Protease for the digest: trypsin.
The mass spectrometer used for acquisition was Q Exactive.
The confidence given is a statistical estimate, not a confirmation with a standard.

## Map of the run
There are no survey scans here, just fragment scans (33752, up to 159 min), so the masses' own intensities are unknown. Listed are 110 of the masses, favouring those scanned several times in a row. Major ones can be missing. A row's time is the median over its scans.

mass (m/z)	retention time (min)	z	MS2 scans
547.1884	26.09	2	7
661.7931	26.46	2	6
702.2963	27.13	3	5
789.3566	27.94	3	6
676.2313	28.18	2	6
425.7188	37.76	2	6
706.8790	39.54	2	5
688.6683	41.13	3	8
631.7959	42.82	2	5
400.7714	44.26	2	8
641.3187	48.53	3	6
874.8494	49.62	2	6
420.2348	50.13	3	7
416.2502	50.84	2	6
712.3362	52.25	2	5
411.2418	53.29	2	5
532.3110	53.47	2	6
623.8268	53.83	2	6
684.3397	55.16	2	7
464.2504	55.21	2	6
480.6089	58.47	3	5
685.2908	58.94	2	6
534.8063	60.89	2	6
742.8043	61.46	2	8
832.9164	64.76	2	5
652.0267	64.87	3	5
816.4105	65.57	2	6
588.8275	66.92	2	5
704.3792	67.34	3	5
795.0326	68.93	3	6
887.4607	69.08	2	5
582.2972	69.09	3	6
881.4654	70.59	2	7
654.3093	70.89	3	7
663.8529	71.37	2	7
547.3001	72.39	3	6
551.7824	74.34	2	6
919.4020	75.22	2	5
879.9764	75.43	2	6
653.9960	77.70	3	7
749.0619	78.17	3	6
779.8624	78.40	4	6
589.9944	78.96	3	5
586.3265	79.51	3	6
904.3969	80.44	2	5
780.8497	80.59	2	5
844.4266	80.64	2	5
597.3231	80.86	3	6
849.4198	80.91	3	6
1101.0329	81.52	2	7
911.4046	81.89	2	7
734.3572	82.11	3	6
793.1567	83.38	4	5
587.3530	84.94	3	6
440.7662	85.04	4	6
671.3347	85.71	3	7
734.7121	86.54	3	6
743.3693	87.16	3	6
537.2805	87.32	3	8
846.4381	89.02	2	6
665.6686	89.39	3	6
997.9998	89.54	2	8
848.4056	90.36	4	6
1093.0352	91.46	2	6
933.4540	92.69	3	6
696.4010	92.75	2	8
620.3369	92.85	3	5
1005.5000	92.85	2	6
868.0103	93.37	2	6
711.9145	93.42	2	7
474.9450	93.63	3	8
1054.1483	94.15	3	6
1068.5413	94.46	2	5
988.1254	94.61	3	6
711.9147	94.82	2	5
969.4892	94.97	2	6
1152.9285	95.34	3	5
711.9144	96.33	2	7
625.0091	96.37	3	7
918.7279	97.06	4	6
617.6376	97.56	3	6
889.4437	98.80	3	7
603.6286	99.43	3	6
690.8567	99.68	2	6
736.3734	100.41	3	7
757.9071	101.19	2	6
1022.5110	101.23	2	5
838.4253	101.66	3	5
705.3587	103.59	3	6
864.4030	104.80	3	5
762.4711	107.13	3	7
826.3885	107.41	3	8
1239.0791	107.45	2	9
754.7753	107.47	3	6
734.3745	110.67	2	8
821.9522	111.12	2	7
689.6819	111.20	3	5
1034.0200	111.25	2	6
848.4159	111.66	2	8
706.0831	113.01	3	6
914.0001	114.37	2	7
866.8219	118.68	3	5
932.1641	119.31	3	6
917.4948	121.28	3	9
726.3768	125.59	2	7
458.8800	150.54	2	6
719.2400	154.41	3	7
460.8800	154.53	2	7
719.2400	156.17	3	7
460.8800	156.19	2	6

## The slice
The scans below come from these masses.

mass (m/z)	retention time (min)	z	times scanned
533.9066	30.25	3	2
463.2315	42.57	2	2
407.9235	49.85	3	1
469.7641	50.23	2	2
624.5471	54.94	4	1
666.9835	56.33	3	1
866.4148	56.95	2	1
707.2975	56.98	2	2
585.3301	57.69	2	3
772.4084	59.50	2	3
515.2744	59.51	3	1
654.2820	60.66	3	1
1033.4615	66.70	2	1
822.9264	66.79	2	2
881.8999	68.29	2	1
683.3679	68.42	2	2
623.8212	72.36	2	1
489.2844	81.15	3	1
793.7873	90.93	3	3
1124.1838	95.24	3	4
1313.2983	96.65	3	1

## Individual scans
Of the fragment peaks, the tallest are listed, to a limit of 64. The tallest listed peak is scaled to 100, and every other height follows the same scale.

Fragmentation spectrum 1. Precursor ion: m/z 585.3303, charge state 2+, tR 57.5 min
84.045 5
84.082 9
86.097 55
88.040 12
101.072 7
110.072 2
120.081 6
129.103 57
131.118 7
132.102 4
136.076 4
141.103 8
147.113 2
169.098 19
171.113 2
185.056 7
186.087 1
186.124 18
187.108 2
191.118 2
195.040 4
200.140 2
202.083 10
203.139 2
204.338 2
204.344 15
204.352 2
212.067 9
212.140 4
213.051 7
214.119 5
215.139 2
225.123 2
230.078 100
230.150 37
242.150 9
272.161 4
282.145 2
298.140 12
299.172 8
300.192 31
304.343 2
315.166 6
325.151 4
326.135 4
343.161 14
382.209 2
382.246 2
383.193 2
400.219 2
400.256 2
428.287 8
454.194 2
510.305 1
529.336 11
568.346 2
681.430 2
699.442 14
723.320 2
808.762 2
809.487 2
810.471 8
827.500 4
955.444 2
Shortlist:
1. VQDQTAVPAIK (moderate)
Annotated peaks:
m/z 147.113: y1 +K
m/z 428.287: y4 +PAI
m/z 699.442: y7 +TAV
m/z 827.500: y8 +Q
m/z 343.161: b3 +VQD
m/z 129.103: y1-H2O
m/z 681.430: y7-H2O
m/z 809.487: y8-H2O
m/z 810.471: y8-NH3
m/z 325.151: b3-H2O
m/z 326.135: b3-NH3
m/z 454.194: b4-NH3
m/z 200.140: a2
m/z 315.166: a3
m/z 272.161: TAV internal
m/z 400.219: QTAV internal
m/z 84.045: Imm-Q-NH3
m/z 84.082: Imm-K-NH3
m/z 86.097: Imm-L/I
m/z 88.040: Imm-D
m/z 101.072: Imm-Q

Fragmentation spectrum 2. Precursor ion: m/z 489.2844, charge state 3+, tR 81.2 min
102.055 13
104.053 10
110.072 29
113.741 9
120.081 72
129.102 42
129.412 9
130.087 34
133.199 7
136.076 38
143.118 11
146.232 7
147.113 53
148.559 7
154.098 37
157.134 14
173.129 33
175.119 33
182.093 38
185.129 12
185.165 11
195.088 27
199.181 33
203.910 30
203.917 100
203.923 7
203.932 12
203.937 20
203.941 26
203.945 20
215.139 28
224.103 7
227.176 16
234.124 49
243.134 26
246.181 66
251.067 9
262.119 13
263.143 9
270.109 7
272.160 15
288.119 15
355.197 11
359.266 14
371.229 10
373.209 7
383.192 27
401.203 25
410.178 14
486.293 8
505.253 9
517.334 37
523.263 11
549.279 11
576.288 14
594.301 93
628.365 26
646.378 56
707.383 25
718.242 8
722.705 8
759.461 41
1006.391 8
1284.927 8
Shortlist:
1. GHNTLALLESAIVK (very strong)
Annotated peaks:
m/z 147.113: y1 +K
m/z 246.181: y2 +V
m/z 359.266: y3 +I
m/z 517.334: y5 +SA
m/z 646.378: y6 +E
m/z 759.461: y7 +L
m/z 195.088: b2 +GH
m/z 410.178: b4 +NT
m/z 523.263: b5 +L
m/z 594.301: b6 +A
m/z 707.383: b7 +L
m/z 129.102: y1-H2O
m/z 130.087: y1-NH3
m/z 628.365: y6-H2O
m/z 371.229: y7-H2O^2+
m/z 505.253: b5-H2O
m/z 576.288: b6-H2O
m/z 270.109: ESA-H2O internal
m/z 272.160: SAI internal
m/z 288.119: ESA internal
m/z 401.203: LESA internal
m/z 102.055: Imm-E
m/z 110.072: Imm-H

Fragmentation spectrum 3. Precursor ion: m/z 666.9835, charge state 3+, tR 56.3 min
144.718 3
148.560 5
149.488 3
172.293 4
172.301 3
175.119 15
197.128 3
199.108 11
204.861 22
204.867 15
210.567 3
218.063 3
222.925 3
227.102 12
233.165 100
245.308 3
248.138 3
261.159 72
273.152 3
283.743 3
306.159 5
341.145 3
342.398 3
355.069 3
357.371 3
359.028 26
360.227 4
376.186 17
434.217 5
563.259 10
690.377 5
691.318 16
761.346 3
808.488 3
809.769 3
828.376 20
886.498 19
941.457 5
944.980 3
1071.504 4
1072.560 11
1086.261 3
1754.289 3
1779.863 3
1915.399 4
Shortlist:
1. FLVPENNDEIHQEQMR (very strong)
Annotated peaks:
m/z 175.119: y1 +R
m/z 306.159: y2 +M
m/z 434.217: y3 +Q
m/z 563.259: y4 +E
m/z 691.318: y5 +Q
m/z 828.376: y6 +H
m/z 941.457: y7 +I
m/z 261.159: b2 +FL
m/z 360.227: b3 +V
m/z 233.165: a2
m/z 197.128: VP internal
m/z 199.108: PE-CO internal
m/z 227.102: PE internal
m/z 341.145: PEN internal

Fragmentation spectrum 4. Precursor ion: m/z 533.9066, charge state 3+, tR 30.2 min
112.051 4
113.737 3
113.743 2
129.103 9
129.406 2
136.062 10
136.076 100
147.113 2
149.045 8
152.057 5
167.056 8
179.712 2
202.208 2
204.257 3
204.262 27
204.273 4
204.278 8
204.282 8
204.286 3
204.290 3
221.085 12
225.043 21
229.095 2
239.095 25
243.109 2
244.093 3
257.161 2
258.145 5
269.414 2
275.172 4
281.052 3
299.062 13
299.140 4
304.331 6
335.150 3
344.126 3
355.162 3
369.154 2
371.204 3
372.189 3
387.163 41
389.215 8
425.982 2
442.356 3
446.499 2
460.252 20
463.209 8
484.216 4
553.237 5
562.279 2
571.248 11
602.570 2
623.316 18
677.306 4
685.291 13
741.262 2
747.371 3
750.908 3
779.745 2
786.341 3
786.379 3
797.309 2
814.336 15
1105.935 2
Shortlist:
1. RDDPSNEYYANQK (very strong)
Annotated peaks:
m/z 147.113: y1 +K
m/z 275.172: y2 +Q
m/z 389.215: y3 +N
m/z 460.252: y4 +A
m/z 623.316: y5 +Y
m/z 786.379: y6 +Y
m/z 387.163: b3 +RDD
m/z 484.216: b4 +P
m/z 571.248: b5 +S
m/z 685.291: b6 +N
m/z 814.336: b7 +E
m/z 129.103: y1-H2O
m/z 257.161: y2-H2O
m/z 258.145: y2-NH3
m/z 371.204: y3-H2O
m/z 372.189: y3-NH3
m/z 369.154: b3-H2O
m/z 553.237: b5-H2O
m/z 797.309: b7-NH3
m/z 786.341: a7
m/z 243.109: NQ internal
m/z 244.093: NE internal
m/z 136.076: Imm-Y

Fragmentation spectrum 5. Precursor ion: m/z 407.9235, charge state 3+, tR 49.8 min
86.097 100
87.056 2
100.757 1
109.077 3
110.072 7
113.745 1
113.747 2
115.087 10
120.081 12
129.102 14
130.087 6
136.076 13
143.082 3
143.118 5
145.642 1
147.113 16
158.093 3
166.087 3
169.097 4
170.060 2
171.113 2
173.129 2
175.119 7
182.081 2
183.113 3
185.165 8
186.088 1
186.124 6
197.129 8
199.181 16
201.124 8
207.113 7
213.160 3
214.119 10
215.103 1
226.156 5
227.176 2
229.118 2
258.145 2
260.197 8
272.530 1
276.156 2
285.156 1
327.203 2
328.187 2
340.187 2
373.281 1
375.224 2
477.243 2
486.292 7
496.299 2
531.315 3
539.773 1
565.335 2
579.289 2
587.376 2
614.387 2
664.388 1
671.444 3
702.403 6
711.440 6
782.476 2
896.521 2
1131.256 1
Shortlist:
1. LIVNAPKPEIK (very strong)
Annotated peaks:
m/z 147.113: y1 +K
m/z 260.197: y2 +I
m/z 486.292: y4 +PE
m/z 614.387: y5 +K
m/z 711.440: y6 +P
m/z 782.476: y7 +A
m/z 896.521: y8 +N
m/z 227.176: b2 +LI
m/z 129.102: y1-H2O
m/z 130.087: y1-NH3
m/z 199.181: a2
m/z 158.093: NA-CO internal
m/z 169.097: AP internal
m/z 185.165: IV-CO internal
m/z 186.088: NA internal
m/z 186.124: VN-CO internal
m/z 213.160: IV internal
m/z 214.119: VN internal
m/z 226.156: PK internal
m/z 285.156: VNA internal
m/z 327.203: IVN internal
m/z 340.187: PEI internal
m/z 565.335: PKPEI internal
m/z 86.097: Imm-L/I
m/z 87.056: Imm-N

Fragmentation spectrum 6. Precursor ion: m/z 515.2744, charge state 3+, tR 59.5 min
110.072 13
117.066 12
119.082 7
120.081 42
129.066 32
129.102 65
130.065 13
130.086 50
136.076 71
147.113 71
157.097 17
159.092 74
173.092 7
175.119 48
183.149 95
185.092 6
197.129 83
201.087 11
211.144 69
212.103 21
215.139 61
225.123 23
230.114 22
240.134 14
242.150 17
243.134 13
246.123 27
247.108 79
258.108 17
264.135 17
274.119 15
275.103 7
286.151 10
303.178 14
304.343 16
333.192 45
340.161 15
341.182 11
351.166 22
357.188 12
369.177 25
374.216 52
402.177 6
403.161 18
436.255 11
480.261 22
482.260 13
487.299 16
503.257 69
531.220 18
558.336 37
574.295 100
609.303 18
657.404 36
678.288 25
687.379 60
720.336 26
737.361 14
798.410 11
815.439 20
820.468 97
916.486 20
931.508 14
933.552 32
Shortlist:
1. EIGSLQTQLAEAQR (very strong)
Annotated peaks:
m/z 175.119: y1 +R
m/z 303.178: y2 +Q
m/z 374.216: y3 +A
m/z 503.257: y4 +E
m/z 574.295: y5 +A
m/z 687.379: y6 +L
m/z 815.439: y7 +Q
m/z 916.486: y8 +T
m/z 243.134: b2 +EI
m/z 286.151: y2-NH3
m/z 357.188: y3-NH3
m/z 798.410: y7-NH3
m/z 225.123: b2-H2O
m/z 369.177: b4-H2O
m/z 482.260: b5-H2O
m/z 215.139: a2

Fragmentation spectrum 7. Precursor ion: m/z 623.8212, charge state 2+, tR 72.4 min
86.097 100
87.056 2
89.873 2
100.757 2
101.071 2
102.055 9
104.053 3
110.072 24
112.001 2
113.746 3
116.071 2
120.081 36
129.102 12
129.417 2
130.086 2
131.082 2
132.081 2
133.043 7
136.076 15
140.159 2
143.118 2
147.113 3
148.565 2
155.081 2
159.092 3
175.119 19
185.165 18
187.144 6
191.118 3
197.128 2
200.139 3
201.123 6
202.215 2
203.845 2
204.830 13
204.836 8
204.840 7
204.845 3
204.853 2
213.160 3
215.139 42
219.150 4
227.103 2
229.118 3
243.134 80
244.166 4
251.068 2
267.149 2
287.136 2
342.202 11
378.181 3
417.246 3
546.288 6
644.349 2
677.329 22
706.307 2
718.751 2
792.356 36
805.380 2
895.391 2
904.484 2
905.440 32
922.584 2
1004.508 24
Shortlist:
1. LEVIDMEIER (very strong)
Annotated peaks:
m/z 175.119: y1 +R
m/z 417.246: y3 +IE
m/z 546.288: y4 +E
m/z 677.329: y5 +M
m/z 792.356: y6 +D
m/z 905.440: y7 +I
m/z 1004.508: y8 +V
m/z 243.134: b2 +LE
m/z 342.202: b3 +V
m/z 287.136: y2-NH3
m/z 215.139: a2
m/z 185.165: VI-CO internal
m/z 201.123: EV-CO internal
m/z 213.160: VI internal
m/z 229.118: EV internal
m/z 86.097: Imm-L/I
m/z 102.055: Imm-E
m/z 104.053: Imm-M

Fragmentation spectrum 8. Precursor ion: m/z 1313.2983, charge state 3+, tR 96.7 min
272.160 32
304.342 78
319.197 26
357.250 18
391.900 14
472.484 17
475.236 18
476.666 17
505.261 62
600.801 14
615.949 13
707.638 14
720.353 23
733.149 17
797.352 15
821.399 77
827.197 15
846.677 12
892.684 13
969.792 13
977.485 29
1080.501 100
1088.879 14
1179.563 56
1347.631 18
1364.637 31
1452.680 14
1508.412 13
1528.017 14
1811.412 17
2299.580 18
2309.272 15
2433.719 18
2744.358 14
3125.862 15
Shortlist:
1. LSAIYGGTYMLDKPIDEIVYDESGQVCGVTSQGETAK (strong)
Annotated peaks:
m/z 319.197: y3 +TAK
m/z 505.261: y5 +GE
m/z 720.353: y7 +SQ
m/z 821.399: y8 +T
m/z 977.485: y10 +GV
m/z 1080.501: y11 +C
m/z 1179.563: y12 +V
m/z 1364.637: y14 +GQ
m/z 272.160: b3 +LSA
m/z 1347.631: y14-NH3

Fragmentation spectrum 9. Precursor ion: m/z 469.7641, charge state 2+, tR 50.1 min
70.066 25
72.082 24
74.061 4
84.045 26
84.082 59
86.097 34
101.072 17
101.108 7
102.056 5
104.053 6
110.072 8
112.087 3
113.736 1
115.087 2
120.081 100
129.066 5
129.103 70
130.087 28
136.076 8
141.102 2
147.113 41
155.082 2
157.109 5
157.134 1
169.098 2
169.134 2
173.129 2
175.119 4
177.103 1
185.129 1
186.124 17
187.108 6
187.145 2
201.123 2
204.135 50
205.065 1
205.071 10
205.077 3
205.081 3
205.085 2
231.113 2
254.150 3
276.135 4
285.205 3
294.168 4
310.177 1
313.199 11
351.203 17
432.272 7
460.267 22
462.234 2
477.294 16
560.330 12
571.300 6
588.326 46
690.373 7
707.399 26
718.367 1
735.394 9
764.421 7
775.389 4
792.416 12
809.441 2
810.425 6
Shortlist:
1. RGVFQFGK (very strong)
Annotated peaks:
m/z 147.113: y1 +K
m/z 204.135: y2 +G
m/z 351.203: y3 +F
m/z 313.199: b3 +RGV
m/z 460.267: b4 +F
m/z 588.326: b5 +Q
m/z 735.394: b6 +F
m/z 792.416: b7 +G
m/z 129.103: y1-H2O
m/z 130.087: y1-NH3
m/z 186.124: y2-H2O
m/z 187.108: y2-NH3
m/z 462.234: y4-NH3
m/z 571.300: b5-NH3
m/z 718.367: b6-NH3
m/z 775.389: b7-NH3
m/z 285.205: a3
m/z 432.272: a4
m/z 560.330: a5
m/z 707.399: a6
m/z 764.421: a7
m/z 276.135: FQ internal
m/z 72.082: Imm-V
m/z 84.045: Imm-Q-NH3
m/z 84.082: Imm-K-NH3
m/z 101.072: Imm-Q
m/z 101.108: Imm-K
m/z 112.087: Imm-R-NH3
m/z 120.081: Imm-F

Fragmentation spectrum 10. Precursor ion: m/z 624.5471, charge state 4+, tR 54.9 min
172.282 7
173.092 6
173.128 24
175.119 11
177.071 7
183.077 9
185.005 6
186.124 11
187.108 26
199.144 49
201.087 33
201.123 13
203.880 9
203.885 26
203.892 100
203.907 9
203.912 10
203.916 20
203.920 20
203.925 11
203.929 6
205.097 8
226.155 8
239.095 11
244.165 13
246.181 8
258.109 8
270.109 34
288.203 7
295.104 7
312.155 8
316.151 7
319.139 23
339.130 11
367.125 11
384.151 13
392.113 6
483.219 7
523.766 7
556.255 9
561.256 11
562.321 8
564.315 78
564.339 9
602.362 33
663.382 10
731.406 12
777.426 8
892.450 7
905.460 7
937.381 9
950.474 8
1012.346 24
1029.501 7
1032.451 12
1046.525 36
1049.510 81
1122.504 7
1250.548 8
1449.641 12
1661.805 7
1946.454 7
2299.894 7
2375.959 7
Shortlist:
1. SVEMHHESLAEAQPGDNVGFNVK (very strong)
Annotated peaks:
m/z 246.181: y2 +VK
m/z 564.315: y5 +GFN
m/z 663.382: y6 +V
m/z 777.426: y7 +N
m/z 892.450: y8 +D
m/z 1046.525: y10 +PG
m/z 523.766: y10^2+
m/z 187.108: b2 +SV
m/z 316.151: b3 +E
m/z 937.381: b8
m/z 561.256: b10^2+ +LA
m/z 1250.548: b11 +E
m/z 1449.641: b13 +AQ
m/z 1029.501: y10-NH3
m/z 1032.451: b9-H2O
m/z 270.109: PGD internal
m/z 319.139: GFN internal
m/z 384.151: PGDN internal
m/z 483.219: PGDNV internal

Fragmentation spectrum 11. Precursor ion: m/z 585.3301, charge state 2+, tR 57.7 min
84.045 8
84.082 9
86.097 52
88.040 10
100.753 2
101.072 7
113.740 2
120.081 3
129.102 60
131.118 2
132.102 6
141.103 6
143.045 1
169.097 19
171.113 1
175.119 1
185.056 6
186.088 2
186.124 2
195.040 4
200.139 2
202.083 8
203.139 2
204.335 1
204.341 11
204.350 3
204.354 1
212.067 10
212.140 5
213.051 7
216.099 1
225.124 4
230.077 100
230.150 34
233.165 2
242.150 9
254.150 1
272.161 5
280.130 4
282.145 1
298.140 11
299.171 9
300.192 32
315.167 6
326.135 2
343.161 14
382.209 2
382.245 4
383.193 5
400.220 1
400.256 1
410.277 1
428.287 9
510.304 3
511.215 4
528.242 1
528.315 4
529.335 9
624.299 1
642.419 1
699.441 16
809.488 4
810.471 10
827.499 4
Shortlist:
1. VQDQTAVPAIK (weak)
Annotated peaks:
m/z 428.287: y4
m/z 699.441: y7 +TAV
m/z 827.499: y8 +Q
m/z 343.161: b3 +VQD
m/z 129.102: y1-H2O
m/z 410.277: y4-H2O
m/z 809.488: y8-H2O
m/z 810.471: y8-NH3
m/z 326.135: b3-NH3
m/z 200.139: a2
m/z 315.167: a3
m/z 254.150: TAV-H2O internal
m/z 272.161: TAV internal
m/z 400.220: QTAV internal
m/z 84.045: Imm-Q-NH3
m/z 84.082: Imm-K-NH3
m/z 86.097: Imm-L/I
m/z 88.040: Imm-D
m/z 101.072: Imm-Q

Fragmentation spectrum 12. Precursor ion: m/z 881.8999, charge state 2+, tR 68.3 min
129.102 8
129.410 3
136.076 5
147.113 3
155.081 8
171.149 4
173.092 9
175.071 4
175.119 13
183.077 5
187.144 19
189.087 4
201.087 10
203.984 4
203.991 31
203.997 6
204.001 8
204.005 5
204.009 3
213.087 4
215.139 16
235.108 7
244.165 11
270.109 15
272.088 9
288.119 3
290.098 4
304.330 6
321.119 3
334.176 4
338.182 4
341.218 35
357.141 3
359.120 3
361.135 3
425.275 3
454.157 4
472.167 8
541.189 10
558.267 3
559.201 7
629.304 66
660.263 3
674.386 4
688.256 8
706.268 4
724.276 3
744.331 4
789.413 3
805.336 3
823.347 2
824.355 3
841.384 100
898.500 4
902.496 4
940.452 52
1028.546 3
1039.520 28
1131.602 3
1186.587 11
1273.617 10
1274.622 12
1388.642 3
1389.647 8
Shortlist:
1. EASSDSFVVPDAGYYR (very strong)
Annotated peaks:
m/z 175.119: y1 +R
m/z 338.182: y2 +Y
m/z 558.267: y4 +GY
m/z 629.304: y5 +A
m/z 744.331: y6 +D
m/z 841.384: y7 +P
m/z 940.452: y8 +V
m/z 1039.520: y9 +V
m/z 1186.587: y10 +F
m/z 1273.617: y11 +S
m/z 1388.642: y12 +D
m/z 201.087: b2 +EA
m/z 288.119: b3 +S
m/z 724.276: b7
m/z 823.347: b8 +V
m/z 824.355: y7-NH3
m/z 183.077: b2-H2O
m/z 270.109: b3-H2O
m/z 357.141: b4-H2O
m/z 472.167: b5-H2O
m/z 559.201: b6-H2O
m/z 706.268: b7-H2O
m/z 805.336: b8-H2O
m/z 173.092: a2
m/z 175.071: SS internal
m/z 213.087: PD internal
m/z 235.108: SF internal
m/z 272.088: SSD-H2O internal
m/z 290.098: SSD internal
m/z 334.176: SFV internal
m/z 361.135: ASSD internal
m/z 136.076: Imm-Y
m/z 1274.622: y11 iso1

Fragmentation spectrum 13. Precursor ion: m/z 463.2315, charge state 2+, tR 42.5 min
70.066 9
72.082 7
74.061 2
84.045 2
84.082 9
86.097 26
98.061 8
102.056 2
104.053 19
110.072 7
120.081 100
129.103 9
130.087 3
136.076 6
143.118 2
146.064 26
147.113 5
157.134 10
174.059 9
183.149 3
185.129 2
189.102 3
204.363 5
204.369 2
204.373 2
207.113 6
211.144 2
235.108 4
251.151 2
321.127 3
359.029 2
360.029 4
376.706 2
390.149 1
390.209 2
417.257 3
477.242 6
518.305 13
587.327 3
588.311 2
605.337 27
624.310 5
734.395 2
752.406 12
Shortlist:
1. (ac)-MFSKSQR (moderate)
Annotated peaks:
m/z 390.209: y3 +SQR
m/z 518.305: y4 +K
m/z 605.337: y5 +S
m/z 752.406: y6 +F
m/z 376.706: y6^2+
m/z 174.059: b1 +(ac)-M
m/z 321.127: b2 +F
m/z 587.327: y5-H2O
m/z 588.311: y5-NH3
m/z 734.395: y6-H2O
m/z 390.149: b3-H2O
m/z 146.064: a1
m/z 207.113: FS-CO internal
m/z 235.108: FS internal
m/z 84.045: Imm-Q-NH3
m/z 84.082: Imm-K-NH3
m/z 104.053: Imm-M
m/z 120.081: Imm-F

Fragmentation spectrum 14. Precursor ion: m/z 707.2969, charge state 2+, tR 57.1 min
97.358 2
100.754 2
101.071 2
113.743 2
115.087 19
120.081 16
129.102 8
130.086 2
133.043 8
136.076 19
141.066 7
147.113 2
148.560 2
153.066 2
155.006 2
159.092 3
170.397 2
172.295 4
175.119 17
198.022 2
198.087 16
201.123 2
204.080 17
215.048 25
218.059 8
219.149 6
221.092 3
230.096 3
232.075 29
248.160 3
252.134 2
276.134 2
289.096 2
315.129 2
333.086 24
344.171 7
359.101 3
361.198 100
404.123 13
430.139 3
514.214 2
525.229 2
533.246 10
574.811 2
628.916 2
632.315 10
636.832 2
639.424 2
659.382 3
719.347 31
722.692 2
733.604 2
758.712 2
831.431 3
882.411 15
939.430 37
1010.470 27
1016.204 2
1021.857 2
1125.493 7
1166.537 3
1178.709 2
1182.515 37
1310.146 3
Shortlist:
1. AC(cam)GDAGYSVGDWR (very strong)
Annotated peaks:
m/z 175.119: y1 +R
m/z 361.198: y2 +W
m/z 533.246: y4 +GD
m/z 632.315: y5 +V
m/z 719.347: y6 +S
m/z 882.411: y7 +Y
m/z 939.430: y8 +G
m/z 1010.470: y9 +A
m/z 1125.493: y10 +D
m/z 1182.515: y11 +G
m/z 232.075: b2 +AC(cam)
m/z 289.096: b3 +G
m/z 404.123: b4 +D
m/z 344.171: y2-NH3
m/z 204.080: a2
m/z 218.059: C(cam)G internal
m/z 221.092: GY internal
m/z 333.086: C(cam)GD internal
m/z 133.043: Imm-C(cam)
m/z 136.076: Imm-Y
m/z 159.092: Imm-W

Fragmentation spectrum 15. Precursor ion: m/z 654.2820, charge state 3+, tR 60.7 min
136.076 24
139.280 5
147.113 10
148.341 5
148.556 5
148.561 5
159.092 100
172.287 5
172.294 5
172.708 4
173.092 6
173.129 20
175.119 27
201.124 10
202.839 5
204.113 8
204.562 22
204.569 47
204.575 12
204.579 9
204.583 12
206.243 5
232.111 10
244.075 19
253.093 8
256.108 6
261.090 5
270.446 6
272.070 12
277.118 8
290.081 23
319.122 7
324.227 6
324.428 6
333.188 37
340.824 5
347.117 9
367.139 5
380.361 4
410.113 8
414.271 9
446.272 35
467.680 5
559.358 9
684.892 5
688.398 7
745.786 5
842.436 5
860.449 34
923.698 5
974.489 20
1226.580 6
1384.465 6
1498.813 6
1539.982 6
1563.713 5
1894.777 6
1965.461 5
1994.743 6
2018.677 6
Shortlist:
1. EC(cam)WC(cam)VDHNGDEILGTR (very strong)
Annotated peaks:
m/z 175.119: y1 +R
m/z 333.188: y3 +GT
m/z 446.272: y4 +L
m/z 559.358: y5 +I
m/z 688.398: y6 +E
m/z 860.449: y8 +GD
m/z 974.489: y9 +N
m/z 1226.580: y11 +DH
m/z 290.081: b2 +EC(cam)
m/z 842.436: y8-H2O
m/z 272.070: b2-H2O
m/z 1384.465: b11-H2O
m/z 253.093: DH internal
m/z 319.122: C(cam)W-CO internal
m/z 347.117: C(cam)W internal
m/z 367.139: DHN internal
m/z 159.092: Imm-W

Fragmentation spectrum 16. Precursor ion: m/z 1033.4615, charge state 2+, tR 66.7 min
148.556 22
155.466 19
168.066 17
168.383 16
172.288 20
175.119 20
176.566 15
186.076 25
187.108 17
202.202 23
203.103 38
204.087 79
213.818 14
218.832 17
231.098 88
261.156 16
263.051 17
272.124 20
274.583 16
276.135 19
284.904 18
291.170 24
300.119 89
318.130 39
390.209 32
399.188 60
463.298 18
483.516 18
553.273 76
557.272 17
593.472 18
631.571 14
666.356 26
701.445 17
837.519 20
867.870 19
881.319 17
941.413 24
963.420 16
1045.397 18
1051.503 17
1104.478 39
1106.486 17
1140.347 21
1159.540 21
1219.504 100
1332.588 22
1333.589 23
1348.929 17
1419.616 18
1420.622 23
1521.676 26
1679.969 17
Shortlist:
1. TESVETSIDYC(cam)DIYSQR (strong)
Annotated peaks:
m/z 175.119: y1 +R
m/z 390.209: y3 +SQ
m/z 553.273: y4 +Y
m/z 666.356: y5 +I
m/z 941.413: y7 +C(cam)D
m/z 1104.478: y8 +Y
m/z 1219.504: y9 +D
m/z 1332.588: y10 +I
m/z 1419.616: y11 +S
m/z 231.098: b2 +TE
m/z 318.130: b3 +S
m/z 300.119: b3-H2O
m/z 399.188: b4-H2O
m/z 203.103: a2
m/z 187.108: SV internal
m/z 1333.589: y10 iso1
m/z 1420.622: y11 iso1

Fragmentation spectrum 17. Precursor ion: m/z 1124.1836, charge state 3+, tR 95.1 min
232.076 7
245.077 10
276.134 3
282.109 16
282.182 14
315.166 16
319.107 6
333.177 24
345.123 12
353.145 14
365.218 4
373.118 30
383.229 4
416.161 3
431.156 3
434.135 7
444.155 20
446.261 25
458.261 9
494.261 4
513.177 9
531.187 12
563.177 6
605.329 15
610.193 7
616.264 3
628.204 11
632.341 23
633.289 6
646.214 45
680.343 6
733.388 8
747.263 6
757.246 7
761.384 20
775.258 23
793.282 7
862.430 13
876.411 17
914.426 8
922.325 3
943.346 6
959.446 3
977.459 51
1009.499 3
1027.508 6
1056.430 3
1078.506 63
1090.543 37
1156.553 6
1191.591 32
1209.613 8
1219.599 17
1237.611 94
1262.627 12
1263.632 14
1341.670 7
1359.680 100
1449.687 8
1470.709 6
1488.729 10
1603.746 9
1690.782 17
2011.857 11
Shortlist:
1. KSELFQEDLFPDC(cam)ASDEPALTTDEWLEGK (very strong)
Annotated peaks:
m/z 333.177: y3 +EGK
m/z 446.261: y4 +L
m/z 632.341: y5 +W
m/z 761.384: y6 +E
m/z 876.411: y7 +D
m/z 1078.506: y9 +TT
m/z 1191.591: y10 +L
m/z 1262.627: y11 +A
m/z 1359.680: y12 +P
m/z 680.343: y12^2+
m/z 1488.729: y13 +E
m/z 1603.746: y14 +D
m/z 1690.782: y15 +S
m/z 458.261: b4
m/z 605.329: b5 +F
m/z 733.388: b6 +Q
m/z 862.430: b7 +E
m/z 977.459: b8 +D
m/z 1090.543: b9 +L
m/z 1237.611: b10 +F
m/z 1449.687: b12 +PD
m/z 2011.857: b17
m/z 315.166: y3-H2O
m/z 1341.670: y12-H2O
m/z 1470.709: y13-H2O
m/z 959.446: b8-H2O
m/z 1219.599: b10-H2O
m/z 1209.613: a10
m/z 232.076: C(cam)A internal
m/z 245.077: ED internal
m/z 276.134: FQ internal
m/z 282.182: PAL internal
m/z 319.107: C(cam)AS internal
m/z 373.118: PDC(cam) internal
m/z 383.229: PALT internal
m/z 431.156: DEW internal
m/z 434.135: DC(cam)AS internal
m/z 444.155: PDC(cam)A internal
m/z 531.187: PDC(cam)AS internal
m/z 646.214: PDC(cam)ASD internal
m/z 1263.632: y11 iso1

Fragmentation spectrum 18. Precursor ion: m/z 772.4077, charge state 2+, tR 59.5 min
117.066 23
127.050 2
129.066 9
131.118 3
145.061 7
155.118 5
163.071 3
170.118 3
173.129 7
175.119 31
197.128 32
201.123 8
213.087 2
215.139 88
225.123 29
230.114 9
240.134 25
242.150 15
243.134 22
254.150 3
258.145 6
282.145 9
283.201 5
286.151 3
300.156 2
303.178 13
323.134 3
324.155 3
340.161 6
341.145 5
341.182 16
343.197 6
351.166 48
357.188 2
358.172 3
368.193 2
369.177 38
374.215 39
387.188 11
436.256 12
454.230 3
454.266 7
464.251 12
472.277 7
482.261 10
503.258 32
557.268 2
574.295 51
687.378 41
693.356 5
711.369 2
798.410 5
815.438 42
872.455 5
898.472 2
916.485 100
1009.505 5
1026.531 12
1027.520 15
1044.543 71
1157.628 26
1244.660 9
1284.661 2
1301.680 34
Same neutral mass as scan 6, at another charge and at about the same time. The peaks in common include that scan's y1, y2, y3, y4, y5, y6, y7 and y8.
Shortlist:
1. EIGSLQTQLAEAQR (very strong)
Annotated peaks:
m/z 175.119: y1 +R
m/z 303.178: y2 +Q
m/z 374.215: y3 +A
m/z 503.258: y4 +E
m/z 574.295: y5 +A
m/z 687.378: y6 +L
m/z 815.438: y7 +Q
m/z 916.485: y8 +T
m/z 1044.543: y9 +Q
m/z 1157.628: y10 +L
m/z 1244.660: y11 +S
m/z 1301.680: y12 +G
m/z 243.134: b2 +EI
m/z 300.156: b3 +G
m/z 387.188: b4 +S
m/z 286.151: y2-NH3
m/z 357.188: y3-NH3
m/z 557.268: y5-NH3
m/z 798.410: y7-NH3
m/z 898.472: y8-H2O
m/z 1026.531: y9-H2O
m/z 1027.520: y9-NH3
m/z 1284.661: y12-NH3
m/z 225.123: b2-H2O
m/z 282.145: b3-H2O
m/z 369.177: b4-H2O
m/z 482.261: b5-H2O
m/z 711.369: b7-H2O
m/z 215.139: a2
m/z 117.066: GS-CO internal
m/z 127.050: GS-H2O internal
m/z 145.061: GS internal
m/z 173.129: SL-CO internal
m/z 201.123: SL internal
m/z 230.114: QT internal
m/z 240.134: IGS-H2O internal
m/z 242.150: LQ internal
m/z 258.145: IGS internal
m/z 340.161: QTQ-H2O internal
m/z 343.197: LQT internal
m/z 358.172: QTQ internal

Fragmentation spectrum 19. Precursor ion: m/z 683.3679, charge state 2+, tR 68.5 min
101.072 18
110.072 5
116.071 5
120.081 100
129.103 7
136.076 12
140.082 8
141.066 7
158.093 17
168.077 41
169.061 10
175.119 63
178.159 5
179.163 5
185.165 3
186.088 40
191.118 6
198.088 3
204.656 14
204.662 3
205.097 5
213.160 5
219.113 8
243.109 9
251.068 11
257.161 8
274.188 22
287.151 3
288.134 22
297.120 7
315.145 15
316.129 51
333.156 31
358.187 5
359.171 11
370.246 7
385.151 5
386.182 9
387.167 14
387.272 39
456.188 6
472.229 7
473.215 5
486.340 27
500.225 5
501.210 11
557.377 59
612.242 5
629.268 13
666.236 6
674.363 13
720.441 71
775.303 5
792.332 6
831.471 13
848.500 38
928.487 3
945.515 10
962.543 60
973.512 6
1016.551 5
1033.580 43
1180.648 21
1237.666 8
Shortlist:
1. QGFANQYAVLVR (very strong)
Annotated peaks:
m/z 175.119: y1 +R
m/z 274.188: y2 +V
m/z 387.272: y3 +L
m/z 486.340: y4 +V
m/z 557.377: y5 +A
m/z 720.441: y6 +Y
m/z 848.500: y7 +Q
m/z 962.543: y8 +N
m/z 1033.580: y9 +A
m/z 1180.648: y10 +F
m/z 1237.666: y11 +G
m/z 186.088: b2 +QG
m/z 333.156: b3 +F
m/z 257.161: y2-NH3
m/z 370.246: y3-NH3
m/z 831.471: y7-NH3
m/z 945.515: y8-NH3
m/z 1016.551: y9-NH3
m/z 168.077: b2-H2O
m/z 169.061: b2-NH3
m/z 315.145: b3-H2O
m/z 316.129: b3-NH3
m/z 386.182: b4-H2O
m/z 387.167: b4-NH3
m/z 500.225: b5-H2O
m/z 501.210: b5-NH3
m/z 629.268: b6-NH3
m/z 792.332: b7-NH3
m/z 101.072: a1
m/z 158.093: a2
m/z 674.363: precursor-H2O^2+
m/z 185.165: VL-CO internal
m/z 191.118: FA-CO internal
m/z 205.097: GF internal
m/z 213.160: VL internal
m/z 219.113: FA internal
m/z 243.109: NQ internal
m/z 120.081: Imm-F
m/z 136.076: Imm-Y

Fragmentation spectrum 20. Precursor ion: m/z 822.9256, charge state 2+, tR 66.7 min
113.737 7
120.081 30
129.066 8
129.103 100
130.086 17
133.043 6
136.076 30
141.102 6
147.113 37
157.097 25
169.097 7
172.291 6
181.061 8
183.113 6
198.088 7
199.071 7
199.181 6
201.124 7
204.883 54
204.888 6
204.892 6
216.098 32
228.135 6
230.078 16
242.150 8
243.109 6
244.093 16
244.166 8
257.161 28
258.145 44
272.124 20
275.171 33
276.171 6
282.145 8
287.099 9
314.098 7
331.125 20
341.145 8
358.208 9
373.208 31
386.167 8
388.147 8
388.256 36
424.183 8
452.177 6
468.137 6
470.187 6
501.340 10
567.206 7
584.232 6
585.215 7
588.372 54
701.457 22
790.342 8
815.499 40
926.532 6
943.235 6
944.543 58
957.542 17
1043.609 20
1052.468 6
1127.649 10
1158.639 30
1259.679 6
Shortlist:
1. VGDNTDVENLSLLQK (very strong)
Annotated peaks:
m/z 147.113: y1 +K
m/z 275.171: y2 +Q
m/z 388.256: y3 +L
m/z 501.340: y4 +L
m/z 588.372: y5 +S
m/z 701.457: y6 +L
m/z 815.499: y7 +N
m/z 944.543: y8 +E
m/z 1043.609: y9 +V
m/z 1158.639: y10 +D
m/z 1259.679: y11 +T
m/z 157.097: b2 +VG
m/z 272.124: b3 +D
m/z 386.167: b4 +N
m/z 130.086: y1-NH3
m/z 257.161: y2-H2O
m/z 258.145: y2-NH3
m/z 926.532: y8-H2O
m/z 470.187: b5-NH3
m/z 584.232: b6-H2O
m/z 585.215: b6-NH3
m/z 129.103: a2
m/z 183.113: LS-H2O internal
m/z 198.088: NT-H2O internal
m/z 201.124: LS internal
m/z 216.098: NT internal
m/z 228.135: NL internal
m/z 230.078: DN internal
m/z 242.150: LQ internal
m/z 244.093: EN internal
m/z 287.099: GDN internal
m/z 331.125: DNT internal
m/z 388.147: GDNT internal

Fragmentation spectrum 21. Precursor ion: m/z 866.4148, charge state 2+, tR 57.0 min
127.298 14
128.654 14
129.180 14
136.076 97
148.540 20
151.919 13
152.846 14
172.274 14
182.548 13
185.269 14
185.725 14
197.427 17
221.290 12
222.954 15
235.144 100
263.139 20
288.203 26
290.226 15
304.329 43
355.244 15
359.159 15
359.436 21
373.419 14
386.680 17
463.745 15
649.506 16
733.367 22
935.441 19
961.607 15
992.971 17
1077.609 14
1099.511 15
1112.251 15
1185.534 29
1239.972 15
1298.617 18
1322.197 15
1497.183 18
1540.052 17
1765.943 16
Shortlist:
1. YVGNLSYSTTDQDLR (moderate)
Annotated peaks:
m/z 288.203: y2 +LR
m/z 935.441: y8
m/z 1185.534: y10 +SY
m/z 1298.617: y11 +L
m/z 263.139: b2 +YV
m/z 235.144: a2
m/z 136.076: Imm-Y

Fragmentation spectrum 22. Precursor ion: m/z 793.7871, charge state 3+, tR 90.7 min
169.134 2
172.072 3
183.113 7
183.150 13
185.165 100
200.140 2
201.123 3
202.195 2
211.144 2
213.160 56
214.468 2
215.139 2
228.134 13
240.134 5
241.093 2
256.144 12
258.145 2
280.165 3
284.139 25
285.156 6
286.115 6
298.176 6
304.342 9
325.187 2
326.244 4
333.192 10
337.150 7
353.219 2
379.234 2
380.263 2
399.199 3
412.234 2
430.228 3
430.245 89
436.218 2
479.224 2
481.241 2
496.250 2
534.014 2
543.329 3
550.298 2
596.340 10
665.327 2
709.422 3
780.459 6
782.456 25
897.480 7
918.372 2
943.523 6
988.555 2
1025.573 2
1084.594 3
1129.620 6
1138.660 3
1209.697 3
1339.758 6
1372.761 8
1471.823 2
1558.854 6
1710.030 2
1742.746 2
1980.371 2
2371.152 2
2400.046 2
Shortlist:
1. LVINGNPISVYALKDPAAIPWK (very strong)
Annotated peaks:
m/z 333.192: y2 +WK
m/z 430.245: y3 +P
m/z 543.329: y4 +I
m/z 782.456: y7 +PAA
m/z 897.480: y8 +D
m/z 1025.573: y9 +K
m/z 1138.660: y10 +L
m/z 1209.697: y11 +A
m/z 1372.761: y12 +Y
m/z 1471.823: y13 +V
m/z 1558.854: y14 +S
m/z 213.160: b2 +LV
m/z 326.244: b3 +I
m/z 412.234: y3-H2O
m/z 185.165: a2
m/z 172.072: NG internal
m/z 183.113: IS-H2O internal
m/z 183.150: PI-CO internal
m/z 200.140: IN-CO internal
m/z 201.123: IS internal
m/z 211.144: PI internal
m/z 228.134: IN internal
m/z 240.134: PAA internal
m/z 256.144: PW-CO internal
m/z 280.165: PIS-H2O internal
m/z 284.139: PW internal
m/z 285.156: ING internal
m/z 286.115: NGN internal
m/z 298.176: PIS internal
m/z 325.187: NPI internal
m/z 353.219: PAAI internal
m/z 399.199: INGN internal

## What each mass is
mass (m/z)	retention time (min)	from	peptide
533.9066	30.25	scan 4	RDDPSNEYYANQK
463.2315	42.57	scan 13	(ac)-MFSKSQR (uncertain)
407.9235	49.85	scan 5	LIVNAPKPEIK
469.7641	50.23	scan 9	RGVFQFGK
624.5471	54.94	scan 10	SVEMHHESLAEAQPGDNVGFNVK
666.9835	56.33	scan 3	FLVPENNDEIHQEQMR
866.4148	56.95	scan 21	YVGNLSYSTTDQDLR (uncertain)
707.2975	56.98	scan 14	AC(cam)GDAGYSVGDWR
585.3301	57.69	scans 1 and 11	VQDQTAVPAIK (uncertain)
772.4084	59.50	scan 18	EIGSLQTQLAEAQR
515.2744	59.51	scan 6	EIGSLQTQLAEAQR
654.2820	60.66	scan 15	EC(cam)WC(cam)VDHNGDEILGTR
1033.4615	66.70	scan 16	TESVETSIDYC(cam)DIYSQR
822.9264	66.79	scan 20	VGDNTDVENLSLLQK
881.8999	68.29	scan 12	EASSDSFVVPDAGYYR
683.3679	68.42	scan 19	QGFANQYAVLVR
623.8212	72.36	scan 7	LEVIDMEIER
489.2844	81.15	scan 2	GHNTLALLESAIVK
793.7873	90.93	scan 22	LVINGNPISVYALKDPAAIPWK
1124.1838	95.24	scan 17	KSELFQEDLFPDC(cam)ASDEPALTTDEWLEGK
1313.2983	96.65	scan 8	LSAIYGGTYMLDKPIDEIVYDESGQVCGVTSQGETAK